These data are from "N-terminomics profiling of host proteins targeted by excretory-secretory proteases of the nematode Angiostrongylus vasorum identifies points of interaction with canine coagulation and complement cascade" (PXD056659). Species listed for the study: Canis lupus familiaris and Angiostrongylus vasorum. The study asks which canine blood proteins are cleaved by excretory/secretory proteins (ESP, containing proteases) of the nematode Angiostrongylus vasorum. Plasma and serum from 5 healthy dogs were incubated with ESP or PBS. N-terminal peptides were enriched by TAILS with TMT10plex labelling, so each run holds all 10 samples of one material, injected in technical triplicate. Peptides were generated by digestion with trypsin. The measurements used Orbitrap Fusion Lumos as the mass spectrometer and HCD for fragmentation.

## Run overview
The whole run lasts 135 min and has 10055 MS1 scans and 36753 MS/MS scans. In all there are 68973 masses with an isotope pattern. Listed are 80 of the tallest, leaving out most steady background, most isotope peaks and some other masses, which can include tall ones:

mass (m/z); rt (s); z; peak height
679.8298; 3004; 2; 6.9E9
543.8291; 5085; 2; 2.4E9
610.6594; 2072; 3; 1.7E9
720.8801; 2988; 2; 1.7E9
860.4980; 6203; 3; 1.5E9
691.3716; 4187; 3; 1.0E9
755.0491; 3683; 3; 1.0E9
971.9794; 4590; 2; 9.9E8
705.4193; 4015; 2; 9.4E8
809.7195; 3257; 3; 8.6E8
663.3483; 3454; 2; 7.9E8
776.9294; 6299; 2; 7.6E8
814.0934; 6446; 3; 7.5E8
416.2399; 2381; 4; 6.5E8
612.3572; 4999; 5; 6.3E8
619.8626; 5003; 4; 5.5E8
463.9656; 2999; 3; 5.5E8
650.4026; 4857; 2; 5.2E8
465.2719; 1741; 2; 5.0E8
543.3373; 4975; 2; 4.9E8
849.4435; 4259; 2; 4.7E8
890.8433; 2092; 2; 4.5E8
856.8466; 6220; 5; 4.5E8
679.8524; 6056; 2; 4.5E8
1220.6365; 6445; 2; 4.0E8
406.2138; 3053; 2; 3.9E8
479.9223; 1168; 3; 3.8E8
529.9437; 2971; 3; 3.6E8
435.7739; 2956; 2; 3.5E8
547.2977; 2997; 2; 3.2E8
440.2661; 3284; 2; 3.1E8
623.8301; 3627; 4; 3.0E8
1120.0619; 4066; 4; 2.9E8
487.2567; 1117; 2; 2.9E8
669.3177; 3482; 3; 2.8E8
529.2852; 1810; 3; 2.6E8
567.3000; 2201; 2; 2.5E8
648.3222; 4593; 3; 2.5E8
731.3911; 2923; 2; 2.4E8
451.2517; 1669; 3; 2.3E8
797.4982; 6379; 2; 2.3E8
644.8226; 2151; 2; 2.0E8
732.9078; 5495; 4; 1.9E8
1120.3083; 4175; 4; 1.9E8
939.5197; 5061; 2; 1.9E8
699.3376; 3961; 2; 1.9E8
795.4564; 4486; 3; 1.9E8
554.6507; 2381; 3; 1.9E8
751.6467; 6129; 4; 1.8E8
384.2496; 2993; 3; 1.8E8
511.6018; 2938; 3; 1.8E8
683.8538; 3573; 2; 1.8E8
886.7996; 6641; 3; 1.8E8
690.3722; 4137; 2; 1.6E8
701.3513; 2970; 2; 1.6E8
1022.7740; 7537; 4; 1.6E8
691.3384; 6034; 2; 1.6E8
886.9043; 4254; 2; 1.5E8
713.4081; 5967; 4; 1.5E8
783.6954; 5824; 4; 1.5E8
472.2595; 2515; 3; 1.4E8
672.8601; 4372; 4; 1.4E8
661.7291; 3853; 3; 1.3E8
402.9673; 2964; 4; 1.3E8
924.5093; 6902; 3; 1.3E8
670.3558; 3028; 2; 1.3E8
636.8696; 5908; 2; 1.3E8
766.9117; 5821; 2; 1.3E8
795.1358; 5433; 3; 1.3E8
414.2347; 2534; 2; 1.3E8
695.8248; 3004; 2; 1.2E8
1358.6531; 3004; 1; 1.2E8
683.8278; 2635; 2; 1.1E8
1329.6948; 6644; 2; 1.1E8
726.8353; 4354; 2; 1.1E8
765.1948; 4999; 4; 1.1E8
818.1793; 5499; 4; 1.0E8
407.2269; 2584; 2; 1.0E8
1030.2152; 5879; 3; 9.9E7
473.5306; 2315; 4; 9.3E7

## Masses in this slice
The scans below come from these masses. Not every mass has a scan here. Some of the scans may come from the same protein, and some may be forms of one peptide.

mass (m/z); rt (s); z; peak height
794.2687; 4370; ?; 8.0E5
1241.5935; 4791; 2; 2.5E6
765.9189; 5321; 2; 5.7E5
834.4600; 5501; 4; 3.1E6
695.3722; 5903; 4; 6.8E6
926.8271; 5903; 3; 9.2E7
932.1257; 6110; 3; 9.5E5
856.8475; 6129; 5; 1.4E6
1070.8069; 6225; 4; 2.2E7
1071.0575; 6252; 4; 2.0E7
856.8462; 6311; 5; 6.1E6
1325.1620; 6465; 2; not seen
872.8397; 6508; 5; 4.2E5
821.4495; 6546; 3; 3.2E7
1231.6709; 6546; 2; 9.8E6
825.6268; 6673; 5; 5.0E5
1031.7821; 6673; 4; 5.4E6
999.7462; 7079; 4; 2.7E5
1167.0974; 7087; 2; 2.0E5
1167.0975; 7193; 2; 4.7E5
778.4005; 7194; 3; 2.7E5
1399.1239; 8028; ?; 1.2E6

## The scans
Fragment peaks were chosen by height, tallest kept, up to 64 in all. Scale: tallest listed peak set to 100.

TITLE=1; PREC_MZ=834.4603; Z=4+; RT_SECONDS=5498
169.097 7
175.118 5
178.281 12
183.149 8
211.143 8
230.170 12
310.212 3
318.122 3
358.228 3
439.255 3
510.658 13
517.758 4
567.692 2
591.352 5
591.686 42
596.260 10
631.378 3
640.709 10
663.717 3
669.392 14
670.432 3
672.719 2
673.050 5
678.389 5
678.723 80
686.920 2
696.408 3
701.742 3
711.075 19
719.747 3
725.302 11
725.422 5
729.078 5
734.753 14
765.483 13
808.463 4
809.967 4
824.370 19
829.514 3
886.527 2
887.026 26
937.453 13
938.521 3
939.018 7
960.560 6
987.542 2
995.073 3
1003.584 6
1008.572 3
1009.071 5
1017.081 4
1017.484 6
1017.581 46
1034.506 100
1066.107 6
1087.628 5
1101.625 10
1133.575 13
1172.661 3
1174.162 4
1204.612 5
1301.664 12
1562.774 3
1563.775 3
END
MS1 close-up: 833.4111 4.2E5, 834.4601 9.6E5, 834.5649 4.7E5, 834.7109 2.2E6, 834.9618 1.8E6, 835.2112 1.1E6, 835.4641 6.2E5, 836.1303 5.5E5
Peptide matches:
- [TMT6plex]-QAK[TMT6plex]ALSK[TMT6plex]DQDFNPAVPLVENFC[Carbamidomethyl]R - very strong, 99%
Labelled peaks:
- 169.10: PA internal
- 175.12: y1
- 183.15: PL-CO internal
- 211.14: PL internal
- 230.17: intact tag
- 310.21: VPL internal
- 318.12: y2-NH3
- 358.23: b1
- 439.26: PLVE internal
- 510.66: b8+++
- 517.76: y8++
- 591.69: b10+++
- 596.26: y4
- 640.71: b11+++
- 678.72: b12+++
- 711.08: b13+++
- 725.30: y5
- 734.75: b14+++
- 765.48: b8++
- 824.37: y6
- 829.51: b9++
- 887.03: b10++
- 937.45: y7
- 960.56: b11++
- 1008.57: b12-H2O++
- 1009.07: b12-NH3++
- 1017.48: y8-NH3
- 1017.58: b12++
- 1034.51: y8
- 1066.11: b13++
- 1101.63: b14++
- 1133.58: y9
- 1204.61: y10
- 1301.66: y11
- 1562.77: y13
- 1563.78: y13 isotope

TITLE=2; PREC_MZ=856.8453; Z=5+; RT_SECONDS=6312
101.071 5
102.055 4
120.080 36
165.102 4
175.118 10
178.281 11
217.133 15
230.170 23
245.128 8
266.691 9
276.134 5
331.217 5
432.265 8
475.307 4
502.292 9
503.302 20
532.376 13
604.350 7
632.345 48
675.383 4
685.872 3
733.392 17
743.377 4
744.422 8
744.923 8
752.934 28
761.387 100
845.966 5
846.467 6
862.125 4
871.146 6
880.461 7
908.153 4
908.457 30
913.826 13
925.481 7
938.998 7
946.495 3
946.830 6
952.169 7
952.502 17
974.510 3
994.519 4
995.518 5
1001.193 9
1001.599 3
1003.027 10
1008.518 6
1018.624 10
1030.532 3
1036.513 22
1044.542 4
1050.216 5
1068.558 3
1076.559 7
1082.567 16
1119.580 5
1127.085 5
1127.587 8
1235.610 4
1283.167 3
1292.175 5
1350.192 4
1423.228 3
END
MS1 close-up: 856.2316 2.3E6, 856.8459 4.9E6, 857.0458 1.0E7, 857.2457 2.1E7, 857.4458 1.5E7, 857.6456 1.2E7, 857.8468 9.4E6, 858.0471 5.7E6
Peptide matches:
- [TMT6plex]-TTAEEFQPFFNEK[TMT6plex]TFGAGEADC[Carbamidomethyl]GLRPLFEK[TMT6plex]R - very strong, 99%
Labelled peaks:
- 101.07: imm. Q
- 102.06: imm. E
- 120.08: imm. F
- 175.12: y1
- 217.13: PF-CO internal
- 230.17: intact tag
- 245.13: PF internal
- 266.69: y2++
- 276.13: FQ internal
- 331.22: b1
- 432.27: b2
- 475.31: a3
- 502.29: y10+++
- 503.30: b3
- 532.38: y2
- 604.35: a4
- 632.35: b4
- 733.39: a5
- 743.38: b5-H2O
- 744.42: y10-NH3++
- 744.92: y10-NH3++ isotope
- 752.93: y10++
- 761.39: b5
- 845.97: y12++
- 846.47: y12++ isotope
- 880.46: a6
- 908.46: b6
- 913.83: y20+++
- 939.00: y14++
- 974.51: y15++
- 994.52: y16-NH3++
- 1001.60: y6-NH3
- 1003.03: y16++
- 1008.52: a7
- 1018.62: y6
- 1036.51: b7
- 1076.56: y17++
- 1127.09: y18++
- 1127.59: y18++ isotope

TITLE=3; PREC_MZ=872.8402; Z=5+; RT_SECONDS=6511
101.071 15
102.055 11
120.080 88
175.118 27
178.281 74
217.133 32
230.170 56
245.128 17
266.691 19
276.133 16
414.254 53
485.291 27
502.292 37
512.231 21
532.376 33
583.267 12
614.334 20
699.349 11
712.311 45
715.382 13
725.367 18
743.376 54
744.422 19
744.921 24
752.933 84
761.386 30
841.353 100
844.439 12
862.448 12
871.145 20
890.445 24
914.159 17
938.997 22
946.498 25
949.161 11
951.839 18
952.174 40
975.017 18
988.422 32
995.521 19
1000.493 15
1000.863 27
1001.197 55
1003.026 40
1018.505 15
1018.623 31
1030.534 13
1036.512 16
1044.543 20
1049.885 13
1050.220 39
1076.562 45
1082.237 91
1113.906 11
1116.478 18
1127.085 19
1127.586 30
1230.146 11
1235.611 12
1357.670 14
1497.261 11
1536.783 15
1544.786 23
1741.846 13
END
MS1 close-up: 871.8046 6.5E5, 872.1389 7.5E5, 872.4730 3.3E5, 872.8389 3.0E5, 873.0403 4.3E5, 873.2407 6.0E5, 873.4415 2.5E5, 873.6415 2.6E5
Compared with scan 2, this peptide measures about 79.97 Da heavier. The peaks in common include that scan's y2++, y6, y10++, y10+++, y14++, y16++, y17++ and y18++. Shifted by that mass: that scan's b2 to 512.23, b3 to 583.27, b4 to 712.31, b5 to 841.35, b6 to 988.42.
Peptide matches:
- [TMT6plex]-T[Phospho]TAEEFQPFFNEK[TMT6plex]TFGAGEADC[Carbamidomethyl]GLRPLFEK[TMT6plex]R - moderate, 75%
- [TMT6plex]-TT[Phospho]AEEFQPFFNEK[TMT6plex]TFGAGEADC[Carbamidomethyl]GLRPLFEK[TMT6plex]R - very weak, 20%
Positional isomers that this scan does not fully resolve.
Labelled peaks under the best match:
- 101.07: imm. Q
- 102.06: imm. E
- 120.08: imm. F
- 175.12: y1
- 217.13: PF-CO internal
- 230.17: intact tag
- 245.13: PF internal
- 266.69: y2++
- 276.13: FQ internal
- 414.25: b2-H3PO4
- 485.29: b3-H3PO4
- 502.29: y10+++
- 512.23: b2
- 532.38: y2
- 583.27: b3
- 614.33: b4-H3PO4
- 712.31: b4
- 743.38: b5-H3PO4
- 744.42: y10-NH3++
- 744.92: y10-NH3++ isotope
- 752.93: y10++
- 841.35: b5
- 890.45: b6-H3PO4
- 939.00: y14++
- 951.84: y21+++
- 952.17: y21+++ isotope
- 988.42: b6
- 1000.86: y22+++
- 1001.20: y22+++ isotope
- 1003.03: y16++
- 1018.51: b7-H3PO4
- 1018.62: y6
- 1049.89: y23+++
- 1050.22: y23+++ isotope
- 1076.56: y17++
- 1082.24: y24+++
- 1116.48: b7
- 1127.09: y18++
- 1127.59: y18++ isotope

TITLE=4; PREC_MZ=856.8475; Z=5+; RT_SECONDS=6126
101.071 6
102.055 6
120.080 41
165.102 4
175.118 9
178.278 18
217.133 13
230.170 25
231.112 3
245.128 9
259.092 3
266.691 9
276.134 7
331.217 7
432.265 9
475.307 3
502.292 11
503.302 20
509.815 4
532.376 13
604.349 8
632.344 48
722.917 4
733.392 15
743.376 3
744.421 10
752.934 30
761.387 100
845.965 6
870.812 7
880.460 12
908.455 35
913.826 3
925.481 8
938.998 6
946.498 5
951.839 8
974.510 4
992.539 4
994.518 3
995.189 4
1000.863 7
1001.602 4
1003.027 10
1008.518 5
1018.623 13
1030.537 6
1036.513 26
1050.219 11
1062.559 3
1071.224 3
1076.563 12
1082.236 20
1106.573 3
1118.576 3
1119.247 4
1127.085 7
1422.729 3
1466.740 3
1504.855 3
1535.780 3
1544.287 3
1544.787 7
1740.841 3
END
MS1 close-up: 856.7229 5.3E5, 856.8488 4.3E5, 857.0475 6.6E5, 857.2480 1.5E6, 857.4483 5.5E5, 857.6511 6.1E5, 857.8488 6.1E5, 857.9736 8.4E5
The same precursor as scan 2, but 3 min earlier. Recurring here: that scan's y10+++, y12++, y14++, y15++, y16++, y17++, y18++ and y20+++.
Peptide matches:
- [TMT6plex]-TTAEEFQPFFNEK[TMT6plex]TFGAGEADC[Carbamidomethyl]GLRPLFEK[TMT6plex]R - very strong, 99%
Labelled peaks:
- 101.07: imm. Q
- 102.06: imm. E
- 120.08: imm. F
- 175.12: y1
- 217.13: PF-CO internal
- 230.17: intact tag
- 245.13: PF internal
- 259.09: EE internal
- 266.69: y2++
- 276.13: FQ internal
- 331.22: b1
- 432.27: b2
- 475.31: a3
- 502.29: y10+++
- 503.30: b3
- 509.82: y6++
- 532.38: y2
- 604.35: a4
- 632.34: b4
- 733.39: a5
- 743.38: b5-H2O
- 744.42: y10-NH3++
- 752.93: y10++
- 761.39: b5
- 845.97: y12++
- 870.81: y19+++
- 880.46: a6
- 908.46: b6
- 913.83: y20+++
- 939.00: y14++
- 951.84: y21+++
- 974.51: y15++
- 992.54: PFFNEK[TMT6plex] internal
- 994.52: y16-NH3++
- 1000.86: y22+++
- 1001.60: y6-NH3
- 1003.03: y16++
- 1008.52: a7
- 1018.62: y6
- 1036.51: b7
- 1076.56: y17++
- 1082.24: y24+++
- 1118.58: y18-NH3++
- 1127.09: y18++
- 1504.86: y10

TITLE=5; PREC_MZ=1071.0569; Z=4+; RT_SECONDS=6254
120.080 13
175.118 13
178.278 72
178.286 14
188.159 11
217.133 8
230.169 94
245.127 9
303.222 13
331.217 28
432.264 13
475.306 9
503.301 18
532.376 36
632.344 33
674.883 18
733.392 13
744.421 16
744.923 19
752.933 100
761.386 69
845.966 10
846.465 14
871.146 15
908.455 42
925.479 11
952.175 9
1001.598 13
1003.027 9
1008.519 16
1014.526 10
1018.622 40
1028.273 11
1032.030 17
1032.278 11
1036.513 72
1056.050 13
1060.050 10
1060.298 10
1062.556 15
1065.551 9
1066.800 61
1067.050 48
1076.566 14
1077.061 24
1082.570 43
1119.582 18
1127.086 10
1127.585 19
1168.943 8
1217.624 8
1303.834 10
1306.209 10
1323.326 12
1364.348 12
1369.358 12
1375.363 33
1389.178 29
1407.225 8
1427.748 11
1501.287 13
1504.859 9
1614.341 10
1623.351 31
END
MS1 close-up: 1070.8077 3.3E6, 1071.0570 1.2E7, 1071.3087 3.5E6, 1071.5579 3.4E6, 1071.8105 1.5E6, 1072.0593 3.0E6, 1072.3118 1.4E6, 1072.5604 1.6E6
Peptide matches:
- [TMT6plex]-TTAEEFQPFFNEK[TMT6plex]TFGAGEADC[Carbamidomethyl]GLRPLFEK[TMT6plex]R with an M+1 precursor - moderate, 75%
- [TMT6plex]-TTAEEFQPFFN[Deamidated]EK[TMT6plex]TFGAGEADC[Carbamidomethyl]GLRPLFEK[TMT6plex]R - very weak, 10%
The extra dalton could be deamidation or an isotope peak.
Labelled peaks under the best match:
- 120.08: imm. F
- 175.12: y1
- 217.13: PF-CO internal
- 230.17: intact tag
- 245.13: PF internal
- 303.22: a1
- 331.22: b1
- 432.26: b2
- 475.31: a3
- 503.30: b3
- 532.38: y2
- 632.34: b4
- 733.39: a5
- 744.42: y10-NH3++
- 744.92: y10-NH3++ isotope
- 752.93: y10++
- 761.39: b5
- 845.97: y12++
- 846.47: y12++ isotope
- 908.46: b6
- 1001.60: y6-NH3
- 1003.03: y16++
- 1008.52: a7
- 1014.53: b13++
- 1018.62: y6
- 1036.51: b7
- 1056.05: b14-H2O++
- 1076.57: y17++
- 1077.06: y17++ isotope
- 1127.09: y18++
- 1127.59: y18++ isotope
- 1369.36: b30+++
- 1504.86: y10
- 1614.34: y24-NH3++

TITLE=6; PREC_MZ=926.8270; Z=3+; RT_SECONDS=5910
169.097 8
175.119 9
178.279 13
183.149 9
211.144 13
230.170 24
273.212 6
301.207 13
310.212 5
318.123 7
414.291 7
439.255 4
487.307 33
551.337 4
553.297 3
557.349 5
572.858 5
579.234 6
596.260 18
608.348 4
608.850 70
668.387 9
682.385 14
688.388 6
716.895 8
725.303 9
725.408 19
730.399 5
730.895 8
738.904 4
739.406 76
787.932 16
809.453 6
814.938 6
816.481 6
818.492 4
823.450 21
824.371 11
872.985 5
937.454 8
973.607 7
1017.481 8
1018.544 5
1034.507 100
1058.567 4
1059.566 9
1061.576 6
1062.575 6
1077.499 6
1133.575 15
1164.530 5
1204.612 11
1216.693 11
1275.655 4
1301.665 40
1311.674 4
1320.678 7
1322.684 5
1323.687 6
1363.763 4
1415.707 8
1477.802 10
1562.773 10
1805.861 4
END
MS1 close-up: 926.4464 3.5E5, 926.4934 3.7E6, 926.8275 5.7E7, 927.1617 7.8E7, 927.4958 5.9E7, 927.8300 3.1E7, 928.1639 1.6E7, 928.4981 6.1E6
Against scan 1, this peptide measures about 556.35 Da lighter. The peaks in common include that scan's y5, y6, y7, y8, y9, y10, y11 and y13. Shifted by that mass, divided by the ion's charge: that scan's b8++ to 487.31 (b5++ here), b9++ to 551.34 (b6++ here), b10++ to 608.85 (b7++ here), b11++ to 682.39 (b8++ here), b12++ to 739.41 (b9++ here).
Peptide matches:
- [TMT6plex]-ALSK[TMT6plex]DQDFNPAVPLVENFC[Carbamidomethyl]R - very strong, 99%
Labelled peaks:
- 169.10: PA internal
- 175.12: y1
- 183.15: PL-CO internal
- 211.14: PL internal
- 230.17: intact tag
- 273.21: a1
- 301.21: b1
- 310.21: VPL internal
- 318.12: y2-NH3
- 414.29: b2
- 439.26: PLVE internal
- 487.31: b5++
- 551.34: b6++
- 553.30: PLVEN internal
- 579.23: y4-NH3
- 596.26: y4
- 608.85: b7++
- 682.39: b8++
- 725.30: y5
- 730.40: b9-H2O++
- 730.90: b9-NH3++
- 739.41: b9++
- 787.93: b10++
- 814.94: b11-NH3++
- 823.45: b11++
- 824.37: y6
- 872.99: b12++
- 937.45: y7
- 973.61: b5
- 1017.48: y8-NH3
- 1034.51: y8
- 1133.58: y9
- 1204.61: y10
- 1216.69: b7
- 1301.67: y11
- 1363.76: b8
- 1415.71: y12
- 1477.80: b9
- 1562.77: y13
- 1805.86: y15

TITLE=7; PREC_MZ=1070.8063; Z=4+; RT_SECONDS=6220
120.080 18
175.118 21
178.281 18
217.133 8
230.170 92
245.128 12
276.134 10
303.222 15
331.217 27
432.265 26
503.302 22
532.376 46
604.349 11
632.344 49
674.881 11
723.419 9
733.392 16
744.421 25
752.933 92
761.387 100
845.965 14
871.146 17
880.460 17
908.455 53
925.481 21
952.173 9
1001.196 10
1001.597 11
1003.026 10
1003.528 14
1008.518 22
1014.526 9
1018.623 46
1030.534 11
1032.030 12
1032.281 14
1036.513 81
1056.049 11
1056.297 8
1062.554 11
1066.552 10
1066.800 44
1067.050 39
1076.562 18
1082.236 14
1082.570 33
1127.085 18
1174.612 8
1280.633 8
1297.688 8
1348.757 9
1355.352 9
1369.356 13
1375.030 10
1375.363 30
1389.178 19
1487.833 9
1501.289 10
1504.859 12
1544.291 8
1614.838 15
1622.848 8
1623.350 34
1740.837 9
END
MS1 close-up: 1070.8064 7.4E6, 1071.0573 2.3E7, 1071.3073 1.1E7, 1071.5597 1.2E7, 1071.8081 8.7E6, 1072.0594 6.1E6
Same neutral mass as scan 4, at another charge, but 2 min later. Shared peaks include scan 4's y6, y10, y10++, y12++, y16++, y17++, y18++ and y24+++.
Peptide matches:
- [TMT6plex]-TTAEEFQPFFNEK[TMT6plex]TFGAGEADC[Carbamidomethyl]GLRPLFEK[TMT6plex]R - very strong, 99%
Labelled peaks:
- 120.08: imm. F
- 175.12: y1
- 217.13: PF-CO internal
- 230.17: intact tag
- 245.13: PF internal
- 276.13: FQ internal
- 303.22: a1
- 331.22: b1
- 432.27: b2
- 503.30: b3
- 532.38: y2
- 604.35: a4
- 632.34: b4
- 733.39: a5
- 744.42: y10-NH3++
- 752.93: y10++
- 761.39: b5
- 845.97: y12++
- 880.46: a6
- 908.46: b6
- 1001.60: y6-NH3
- 1003.03: y16++
- 1003.53: y16++ isotope
- 1008.52: a7
- 1014.53: b13++
- 1018.62: y6
- 1036.51: b7
- 1056.05: b14-H2O++
- 1066.55: precursor-NH3++++
- 1066.80: precursor-NH3++++ isotope
- 1067.05: precursor-NH3++++ 2nd isotope
- 1076.56: y17++
- 1082.24: y24+++
- 1082.57: y24+++ isotope
- 1127.09: y18++
- 1280.63: b9
- 1369.36: b30+++
- 1487.83: y10-NH3
- 1504.86: y10
- 1622.85: y24++

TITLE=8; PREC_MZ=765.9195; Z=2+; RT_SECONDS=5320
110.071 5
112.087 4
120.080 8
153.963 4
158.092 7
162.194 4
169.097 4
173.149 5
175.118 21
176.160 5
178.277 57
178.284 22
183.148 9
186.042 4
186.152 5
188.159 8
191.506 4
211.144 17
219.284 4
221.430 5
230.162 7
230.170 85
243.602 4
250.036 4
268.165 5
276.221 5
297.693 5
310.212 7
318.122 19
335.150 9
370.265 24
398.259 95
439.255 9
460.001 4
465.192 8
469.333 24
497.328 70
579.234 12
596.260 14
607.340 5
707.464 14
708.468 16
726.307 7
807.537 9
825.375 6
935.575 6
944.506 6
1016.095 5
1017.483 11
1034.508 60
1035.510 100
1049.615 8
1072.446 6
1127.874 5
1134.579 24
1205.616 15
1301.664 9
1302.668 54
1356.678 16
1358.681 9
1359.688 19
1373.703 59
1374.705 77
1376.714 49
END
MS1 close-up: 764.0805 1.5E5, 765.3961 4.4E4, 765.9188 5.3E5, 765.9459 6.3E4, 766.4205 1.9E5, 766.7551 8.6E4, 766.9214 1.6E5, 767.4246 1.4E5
Compared with scan 6, this peptide measures about 1247.63 Da lighter. Shared peaks include scan 6's y1, y4 and y8.
Peptide matches:
- [TMT6plex]-PAVPLVENFC[Carbamidomethyl]R - very strong, 99%
Labelled peaks:
- 112.09: imm. R-NH3
- 120.08: imm. F
- 158.09: y1-NH3
- 175.12: y1
- 230.17: intact tag
- 268.17: AVP internal
- 310.21: VPL internal
- 318.12: y2-NH3
- 335.15: y2
- 370.27: a2
- 398.26: b2
- 439.26: PLVE internal
- 465.19: y3-NH3
- 469.33: a3
- 497.33: b3
- 579.23: y4-NH3
- 596.26: y4
- 707.46: b5
- 935.58: b7
- 1017.48: y8-NH3
- 1034.51: y8
- 1049.62: b8

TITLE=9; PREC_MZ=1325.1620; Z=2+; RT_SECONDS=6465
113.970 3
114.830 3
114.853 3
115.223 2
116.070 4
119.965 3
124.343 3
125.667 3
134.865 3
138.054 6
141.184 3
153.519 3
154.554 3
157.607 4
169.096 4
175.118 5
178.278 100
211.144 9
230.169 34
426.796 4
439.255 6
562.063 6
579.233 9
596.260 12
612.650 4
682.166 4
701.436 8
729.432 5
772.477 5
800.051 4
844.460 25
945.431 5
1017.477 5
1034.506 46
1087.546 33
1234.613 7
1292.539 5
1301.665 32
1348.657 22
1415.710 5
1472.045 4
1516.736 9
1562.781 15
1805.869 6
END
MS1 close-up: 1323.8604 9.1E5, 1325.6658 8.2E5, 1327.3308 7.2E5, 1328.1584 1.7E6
Peptide matches:
- [TMT6plex]-ALSK[Succinyl]DQDFNPAVPLVENFC[Carbamidomethyl]R - weak, 40%
Labelled peaks:
- 169.10: PA internal
- 175.12: y1
- 211.14: PL internal
- 230.17: intact tag
- 439.26: PLVE internal
- 579.23: y4-NH3
- 596.26: y4
- 701.44: a4
- 729.43: b4
- 844.46: b5
- 1017.48: y8-NH3
- 1034.51: y8
- 1087.55: b7
- 1234.61: b8
- 1301.67: y11
- 1348.66: b9
- 1415.71: y12
- 1516.74: b11
- 1562.78: y13
- 1805.87: y15

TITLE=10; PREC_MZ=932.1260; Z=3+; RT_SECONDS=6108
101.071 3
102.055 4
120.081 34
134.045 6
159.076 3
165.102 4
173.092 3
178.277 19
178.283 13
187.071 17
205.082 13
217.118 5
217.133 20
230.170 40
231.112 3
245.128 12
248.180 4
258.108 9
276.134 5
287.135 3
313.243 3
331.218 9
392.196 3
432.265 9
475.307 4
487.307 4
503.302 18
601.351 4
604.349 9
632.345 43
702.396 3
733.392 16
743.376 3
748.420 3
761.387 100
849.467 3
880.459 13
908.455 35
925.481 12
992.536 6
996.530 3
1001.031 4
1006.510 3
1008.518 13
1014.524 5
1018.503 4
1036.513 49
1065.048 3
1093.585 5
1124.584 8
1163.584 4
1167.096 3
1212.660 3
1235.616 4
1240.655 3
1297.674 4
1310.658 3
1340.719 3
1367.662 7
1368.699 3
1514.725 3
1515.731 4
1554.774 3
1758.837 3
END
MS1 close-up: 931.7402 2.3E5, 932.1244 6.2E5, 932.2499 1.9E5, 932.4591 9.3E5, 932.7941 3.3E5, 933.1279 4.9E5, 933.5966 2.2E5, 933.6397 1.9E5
Compared with scan 2, this peptide measures about 1485.83 Da lighter. Shared peaks include that scan's b1, b2, b3, b4, b5, b6 and b7.
Peptide matches:
- [TMT6plex]-TTAEEFQPFFNEK[TMT6plex]TFGAGEAD - very strong, 99%
Labelled peaks:
- 101.07: imm. Q
- 102.06: imm. E
- 120.08: imm. F
- 134.05: y1
- 173.09: TA internal
- 187.07: y2-H2O
- 205.08: y2
- 217.13: PF-CO internal
- 230.17: intact tag
- 245.13: PF internal
- 258.11: AGE internal
- 276.13: FQ internal
- 331.22: b1
- 392.20: PFF internal
- 432.27: b2
- 475.31: a3
- 487.31: EK[TMT6plex] internal
- 503.30: b3
- 601.35: NEK[TMT6plex] internal
- 604.35: a4
- 632.35: b4
- 702.40: NEK[TMT6plex]T internal
- 733.39: a5
- 743.38: b5-H2O
- 748.42: FNEK[TMT6plex] internal
- 761.39: b5
- 880.46: a6
- 908.46: b6
- 992.54: PFFNEK[TMT6plex] internal
- 1008.52: a7
- 1014.52: b13++
- 1018.50: b7-H2O
- 1036.51: b7
- 1065.05: b14++
- 1124.58: y9
- 1167.10: b16++
- 1235.62: y10-H2O
- 1367.66: y11
- 1514.73: y12
- 1515.73: y12 isotope
- 1758.84: y14

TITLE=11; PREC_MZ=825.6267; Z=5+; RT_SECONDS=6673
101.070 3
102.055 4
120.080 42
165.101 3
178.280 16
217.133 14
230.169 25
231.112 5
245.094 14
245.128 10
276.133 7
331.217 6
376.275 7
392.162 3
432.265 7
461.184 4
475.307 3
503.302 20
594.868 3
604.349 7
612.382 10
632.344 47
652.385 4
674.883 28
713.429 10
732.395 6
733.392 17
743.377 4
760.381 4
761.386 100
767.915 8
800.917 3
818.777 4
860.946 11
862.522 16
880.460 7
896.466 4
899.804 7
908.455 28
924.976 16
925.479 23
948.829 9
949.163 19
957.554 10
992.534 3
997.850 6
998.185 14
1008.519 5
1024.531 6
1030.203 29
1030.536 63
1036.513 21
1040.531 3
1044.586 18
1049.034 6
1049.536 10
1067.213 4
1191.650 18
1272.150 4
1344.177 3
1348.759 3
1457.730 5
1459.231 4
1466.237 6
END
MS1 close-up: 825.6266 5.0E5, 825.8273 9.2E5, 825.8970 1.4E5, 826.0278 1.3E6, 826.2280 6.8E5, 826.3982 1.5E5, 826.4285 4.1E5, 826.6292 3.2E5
Against scan 2, this peptide measures about 156.09 Da lighter. The peaks in common include that scan's b1, b2, b3, b4, b5, b6 and b7. Moved by the same mass, divided by the ion's charge: scan 2's y2 to 376.28 (y1 here), y6 to 862.52 (y5 here), y10++ to 674.88 (y9++ here), y12++ to 767.92 (y11++ here), y14++ to 860.95 (y13++ here).
Peptide matches:
- [TMT6plex]-TTAEEFQPFFNEK[TMT6plex]TFGAGEADC[Carbamidomethyl]GLRPLFEK[TMT6plex] - very strong, 99%
Labelled peaks:
- 101.07: imm. Q
- 102.06: imm. E
- 120.08: imm. F
- 217.13: PF-CO internal
- 230.17: intact tag
- 245.13: PF internal
- 276.13: FQ internal
- 331.22: b1
- 376.28: y1
- 432.27: b2
- 475.31: a3
- 503.30: b3
- 594.87: y8++
- 604.35: a4
- 632.34: b4
- 652.39: y3
- 674.88: y9++
- 732.40: y10++
- 733.39: a5
- 743.38: b5-H2O
- 761.39: b5
- 767.92: y11++
- 818.78: y18+++
- 860.95: y13++
- 862.52: y5
- 880.46: a6
- 896.47: y14++
- 899.80: y20+++
- 908.46: b6
- 924.98: y15++
- 925.48: y15++ isotope
- 948.83: y21+++
- 949.16: y21+++ isotope
- 992.53: PFFNEK[TMT6plex] internal
- 997.85: y22+++
- 998.19: y22+++ isotope
- 1008.52: a7
- 1030.20: y23+++
- 1030.54: y23+++ isotope
- 1036.51: b7
- 1049.03: y17++
- 1049.54: y17++ isotope
- 1348.76: y9

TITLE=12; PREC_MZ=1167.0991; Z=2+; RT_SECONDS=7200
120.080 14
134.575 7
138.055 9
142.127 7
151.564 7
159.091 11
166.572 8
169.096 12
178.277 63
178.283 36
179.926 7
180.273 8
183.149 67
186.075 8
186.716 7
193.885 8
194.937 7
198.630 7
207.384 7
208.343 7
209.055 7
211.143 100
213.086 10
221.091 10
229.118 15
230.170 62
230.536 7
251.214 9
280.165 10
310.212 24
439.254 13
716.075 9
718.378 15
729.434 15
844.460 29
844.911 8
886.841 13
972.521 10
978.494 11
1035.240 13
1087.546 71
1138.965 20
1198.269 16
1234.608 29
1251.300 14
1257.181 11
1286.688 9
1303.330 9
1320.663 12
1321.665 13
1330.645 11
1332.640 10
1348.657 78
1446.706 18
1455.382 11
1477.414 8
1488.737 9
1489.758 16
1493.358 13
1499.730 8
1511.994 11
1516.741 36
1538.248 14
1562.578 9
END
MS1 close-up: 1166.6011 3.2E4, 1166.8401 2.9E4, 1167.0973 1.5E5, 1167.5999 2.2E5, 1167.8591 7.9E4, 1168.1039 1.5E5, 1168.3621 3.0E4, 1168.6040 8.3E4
Peptide matches:
- [TMT6plex]-ALSK[Succinyl]DQDFNPAVPLVENF - weak, 40%
Labelled peaks:
- 120.08: imm. F
- 230.17: intact tag
- 310.21: VPL internal
- 439.25: PLVE internal
- 718.38: y6
- 729.43: b4
- 844.46: b5
- 972.52: b6
- 1087.55: b7
- 1234.61: b8
- 1320.66: a9
- 1321.67: a9 isotope
- 1330.65: b9-H2O
- 1348.66: b9
- 1499.73: b11-NH3
- 1516.74: b11

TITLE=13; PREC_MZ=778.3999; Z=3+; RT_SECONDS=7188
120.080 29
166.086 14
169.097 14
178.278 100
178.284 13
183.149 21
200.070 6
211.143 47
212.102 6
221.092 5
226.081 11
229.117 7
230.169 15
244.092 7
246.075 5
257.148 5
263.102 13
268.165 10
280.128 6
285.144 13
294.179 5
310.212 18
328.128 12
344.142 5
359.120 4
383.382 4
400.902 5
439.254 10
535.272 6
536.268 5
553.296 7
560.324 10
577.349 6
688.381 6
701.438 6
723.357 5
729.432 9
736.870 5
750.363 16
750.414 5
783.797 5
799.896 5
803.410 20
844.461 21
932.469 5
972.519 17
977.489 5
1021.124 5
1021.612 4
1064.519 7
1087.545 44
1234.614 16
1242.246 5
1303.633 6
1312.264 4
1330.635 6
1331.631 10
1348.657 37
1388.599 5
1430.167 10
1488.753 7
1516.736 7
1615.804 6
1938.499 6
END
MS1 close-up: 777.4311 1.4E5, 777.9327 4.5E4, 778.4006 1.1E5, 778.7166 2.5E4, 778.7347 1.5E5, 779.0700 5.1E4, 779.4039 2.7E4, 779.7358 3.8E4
Peptide matches:
- [TMT6plex]-ALSK[Succinyl]DQDFNPAVPLVENF - strong, 90%
Labelled peaks:
- 120.08: imm. F
- 166.09: y1
- 230.17: intact tag
- 263.10: y2-NH3
- 268.17: PAV internal
- 280.13: y2
- 310.21: VPL internal
- 359.12: DQD internal
- 439.25: PLVE internal
- 535.27: b7-H2O++
- 553.30: PLVEN internal
- 701.44: a4
- 723.36: b10++
- 729.43: b4
- 750.36: b11-NH3++
- 799.90: b12-NH3++
- 844.46: b5
- 972.52: b6
- 1087.55: b7
- 1234.61: b8
- 1330.64: b9-H2O
- 1331.63: b9-NH3
- 1348.66: b9
- 1488.75: a11
- 1516.74: b11
- 1615.80: b12

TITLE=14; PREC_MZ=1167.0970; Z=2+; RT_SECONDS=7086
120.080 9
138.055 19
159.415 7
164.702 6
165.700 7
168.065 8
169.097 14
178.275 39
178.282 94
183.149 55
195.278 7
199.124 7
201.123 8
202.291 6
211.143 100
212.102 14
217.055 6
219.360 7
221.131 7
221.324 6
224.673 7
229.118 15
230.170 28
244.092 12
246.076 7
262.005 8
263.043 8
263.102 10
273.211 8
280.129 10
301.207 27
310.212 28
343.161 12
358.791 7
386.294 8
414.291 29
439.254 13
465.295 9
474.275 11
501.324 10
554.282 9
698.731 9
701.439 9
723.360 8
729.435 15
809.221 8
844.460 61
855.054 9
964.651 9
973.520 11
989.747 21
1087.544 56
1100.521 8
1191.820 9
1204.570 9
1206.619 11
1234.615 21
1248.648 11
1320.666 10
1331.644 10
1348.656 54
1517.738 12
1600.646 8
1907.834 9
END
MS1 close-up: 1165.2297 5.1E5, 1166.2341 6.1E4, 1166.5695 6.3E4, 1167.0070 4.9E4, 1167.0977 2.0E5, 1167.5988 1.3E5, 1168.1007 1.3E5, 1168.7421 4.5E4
The same neutral mass as scan 13, in a different charge state, but 2 min earlier. Shared peaks include that scan's b4, b5, b7, b8, b9, b10++ and y2.
Peptide matches:
- [TMT6plex]-ALSK[Succinyl]DQDFNPAVPLVENF - strong, 90%
Labelled peaks:
- 120.08: imm. F
- 230.17: intact tag
- 263.10: y2-NH3
- 273.21: a1
- 280.13: y2
- 301.21: b1
- 310.21: VPL internal
- 343.16: VEN internal
- 386.29: a2
- 414.29: b2
- 439.25: PLVE internal
- 501.32: b3
- 701.44: a4
- 723.36: b10++
- 729.44: b4
- 844.46: b5
- 1087.54: b7
- 1206.62: a8
- 1234.62: b8
- 1320.67: a9
- 1348.66: b9

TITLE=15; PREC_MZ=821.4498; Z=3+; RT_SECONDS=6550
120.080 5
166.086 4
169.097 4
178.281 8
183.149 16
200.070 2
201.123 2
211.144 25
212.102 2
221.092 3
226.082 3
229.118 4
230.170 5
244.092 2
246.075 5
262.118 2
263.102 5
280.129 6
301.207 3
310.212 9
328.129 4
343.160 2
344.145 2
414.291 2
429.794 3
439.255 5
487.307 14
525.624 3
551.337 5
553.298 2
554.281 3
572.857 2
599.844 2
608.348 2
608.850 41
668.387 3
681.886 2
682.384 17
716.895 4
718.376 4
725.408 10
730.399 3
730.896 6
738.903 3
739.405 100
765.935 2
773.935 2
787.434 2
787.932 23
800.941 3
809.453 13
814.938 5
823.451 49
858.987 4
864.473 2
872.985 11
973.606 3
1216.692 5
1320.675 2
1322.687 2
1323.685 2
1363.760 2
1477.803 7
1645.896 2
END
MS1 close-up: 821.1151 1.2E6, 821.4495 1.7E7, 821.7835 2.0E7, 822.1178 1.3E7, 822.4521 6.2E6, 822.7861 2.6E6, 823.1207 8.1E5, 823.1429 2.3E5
Relative to scan 14, this peptide measures about 129.15 Da heavier. The peaks in common include that scan's b1, b2 and y2. Shifted by that mass, divided by the ion's charge: that scan's b5 to 973.61, b7 to 1216.69, b8 to 1363.76, b9 to 1477.80, b10++ to 787.93.
Peptide matches:
- [TMT6plex]-ALSK[TMT6plex]DQDFNPAVPLVENF - very strong, 99%
Labelled peaks:
- 120.08: imm. F
- 166.09: y1
- 169.10: PA internal
- 183.15: PL-CO internal
- 201.12: LS internal
- 211.14: PL internal
- 212.10: NP internal
- 229.12: VE internal
- 230.17: intact tag
- 244.09: DQ internal
- 262.12: y2-H2O
- 263.10: y2-NH3
- 280.13: y2
- 301.21: b1
- 310.21: VPL internal
- 343.16: VEN internal
- 414.29: b2
- 429.79: b4++
- 439.26: PLVE internal
- 487.31: b5++
- 551.34: b6++
- 553.30: PLVEN internal
- 599.84: b7-H2O++
- 608.85: b7++
- 682.38: b8++
- 718.38: y6
- 730.40: b9-H2O++
- 730.90: b9-NH3++
- 739.41: b9++
- 787.93: b10++
- 814.94: b11-NH3++
- 823.45: b11++
- 864.47: b12-NH3++
- 872.99: b12++
- 973.61: b5
- 1216.69: b7
- 1363.76: b8
- 1477.80: b9
- 1645.90: b11

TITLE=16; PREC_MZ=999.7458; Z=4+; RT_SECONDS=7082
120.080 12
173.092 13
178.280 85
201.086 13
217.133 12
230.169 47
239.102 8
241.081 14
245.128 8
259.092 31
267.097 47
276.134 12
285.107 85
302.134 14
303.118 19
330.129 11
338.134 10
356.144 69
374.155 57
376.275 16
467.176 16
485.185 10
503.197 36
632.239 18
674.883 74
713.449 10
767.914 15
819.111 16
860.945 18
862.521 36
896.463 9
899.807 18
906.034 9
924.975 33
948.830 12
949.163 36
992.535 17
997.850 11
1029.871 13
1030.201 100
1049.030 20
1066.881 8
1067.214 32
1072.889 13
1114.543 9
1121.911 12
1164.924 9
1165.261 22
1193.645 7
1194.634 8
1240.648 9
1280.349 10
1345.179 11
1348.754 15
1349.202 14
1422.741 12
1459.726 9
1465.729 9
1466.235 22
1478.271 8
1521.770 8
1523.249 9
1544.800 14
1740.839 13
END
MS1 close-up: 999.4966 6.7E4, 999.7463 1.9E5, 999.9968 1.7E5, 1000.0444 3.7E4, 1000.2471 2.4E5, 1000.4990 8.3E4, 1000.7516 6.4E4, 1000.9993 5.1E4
Peptide matches:
- [TMT6plex]-TTAEEFQPFFNEK[Succinyl]TFGAGEADC[Carbamidomethyl]GLRPLFEK[TMT6plex] with an M+1 precursor - weak, 40%
Labelled peaks:
- 120.08: imm. F
- 230.17: intact tag
- 376.28: y1
- 674.88: y9++
- 767.91: y11++
- 860.95: y13++
- 862.52: y5
- 896.46: y14++
- 924.98: y15++
- 1049.03: y17++
- 1348.75: y9

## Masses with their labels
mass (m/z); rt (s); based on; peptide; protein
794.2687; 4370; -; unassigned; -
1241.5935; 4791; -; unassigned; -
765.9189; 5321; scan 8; [TMT6plex]-PAVPLVENFC[Carbamidomethyl]R; Prothrombin (A0A8C0PX10)
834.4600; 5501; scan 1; [TMT6plex]-QAK[TMT6plex]ALSK[TMT6plex]DQDFNPAVPLVENFC[Carbamidomethyl]R; Prothrombin (A0A8C0PX10)
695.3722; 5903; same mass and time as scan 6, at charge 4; [TMT6plex]-ALSK[TMT6plex]DQDFNPAVPLVENFC[Carbamidomethyl]R; Prothrombin (A0A8C0PX10)
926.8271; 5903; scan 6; [TMT6plex]-ALSK[TMT6plex]DQDFNPAVPLVENFC[Carbamidomethyl]R; Prothrombin (A0A8C0PX10)
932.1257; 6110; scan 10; [TMT6plex]-TTAEEFQPFFNEK[TMT6plex]TFGAGEAD; Prothrombin (A0A8C0PX10)
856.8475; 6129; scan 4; [TMT6plex]-TTAEEFQPFFNEK[TMT6plex]TFGAGEADC[Carbamidomethyl]GLRPLFEK[TMT6plex]R; Prothrombin (A0A8C0PX10)
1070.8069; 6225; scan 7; [TMT6plex]-TTAEEFQPFFNEK[TMT6plex]TFGAGEADC[Carbamidomethyl]GLRPLFEK[TMT6plex]R; Prothrombin (A0A8C0PX10)
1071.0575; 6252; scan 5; [TMT6plex]-TTAEEFQPFFNEK[TMT6plex]TFGAGEADC[Carbamidomethyl]GLRPLFEK[TMT6plex]R with an M+1 precursor (uncertain); Prothrombin (A0A8C0PX10)
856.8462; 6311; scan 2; [TMT6plex]-TTAEEFQPFFNEK[TMT6plex]TFGAGEADC[Carbamidomethyl]GLRPLFEK[TMT6plex]R; Prothrombin (A0A8C0PX10)
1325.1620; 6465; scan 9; [TMT6plex]-ALSK[Succinyl]DQDFNPAVPLVENFC[Carbamidomethyl]R (only a guess); Prothrombin (A0A8C0PX10), if the peptide is right
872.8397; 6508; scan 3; [TMT6plex]-T[Phospho]TAEEFQPFFNEK[TMT6plex]TFGAGEADC[Carbamidomethyl]GLRPLFEK[TMT6plex]R (site uncertain); Prothrombin (A0A8C0PX10)
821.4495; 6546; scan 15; [TMT6plex]-ALSK[TMT6plex]DQDFNPAVPLVENF; Prothrombin (A0A8C0PX10)
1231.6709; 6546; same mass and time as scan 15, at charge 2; [TMT6plex]-ALSK[TMT6plex]DQDFNPAVPLVENF; Prothrombin (A0A8C0PX10)
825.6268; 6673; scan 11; [TMT6plex]-TTAEEFQPFFNEK[TMT6plex]TFGAGEADC[Carbamidomethyl]GLRPLFEK[TMT6plex]; Prothrombin (A0A8C0PX10)
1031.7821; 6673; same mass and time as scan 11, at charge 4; [TMT6plex]-TTAEEFQPFFNEK[TMT6plex]TFGAGEADC[Carbamidomethyl]GLRPLFEK[TMT6plex]; Prothrombin (A0A8C0PX10)
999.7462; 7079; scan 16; [TMT6plex]-TTAEEFQPFFNEK[Succinyl]TFGAGEADC[Carbamidomethyl]GLRPLFEK[TMT6plex] with an M+1 precursor (only a guess); Prothrombin (A0A8C0PX10), if the peptide is right
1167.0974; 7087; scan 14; [TMT6plex]-ALSK[Succinyl]DQDFNPAVPLVENF; Prothrombin (A0A8C0PX10)
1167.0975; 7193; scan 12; [TMT6plex]-ALSK[Succinyl]DQDFNPAVPLVENF (only a guess); Prothrombin (A0A8C0PX10), if the peptide is right
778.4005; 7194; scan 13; [TMT6plex]-ALSK[Succinyl]DQDFNPAVPLVENF; Prothrombin (A0A8C0PX10)
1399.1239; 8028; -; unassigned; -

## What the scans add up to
- Scans 1, 2, 3, 4, 5, 6, 7, 8, 10, 11, 13, 14 and 15: 7 peptides of Prothrombin (F2, A0A8C0PX10, Canis lupus). These scans cover residues 241-263 and 314-344 of its 621 residues. Scans 9, 12 and 16 may belong here too.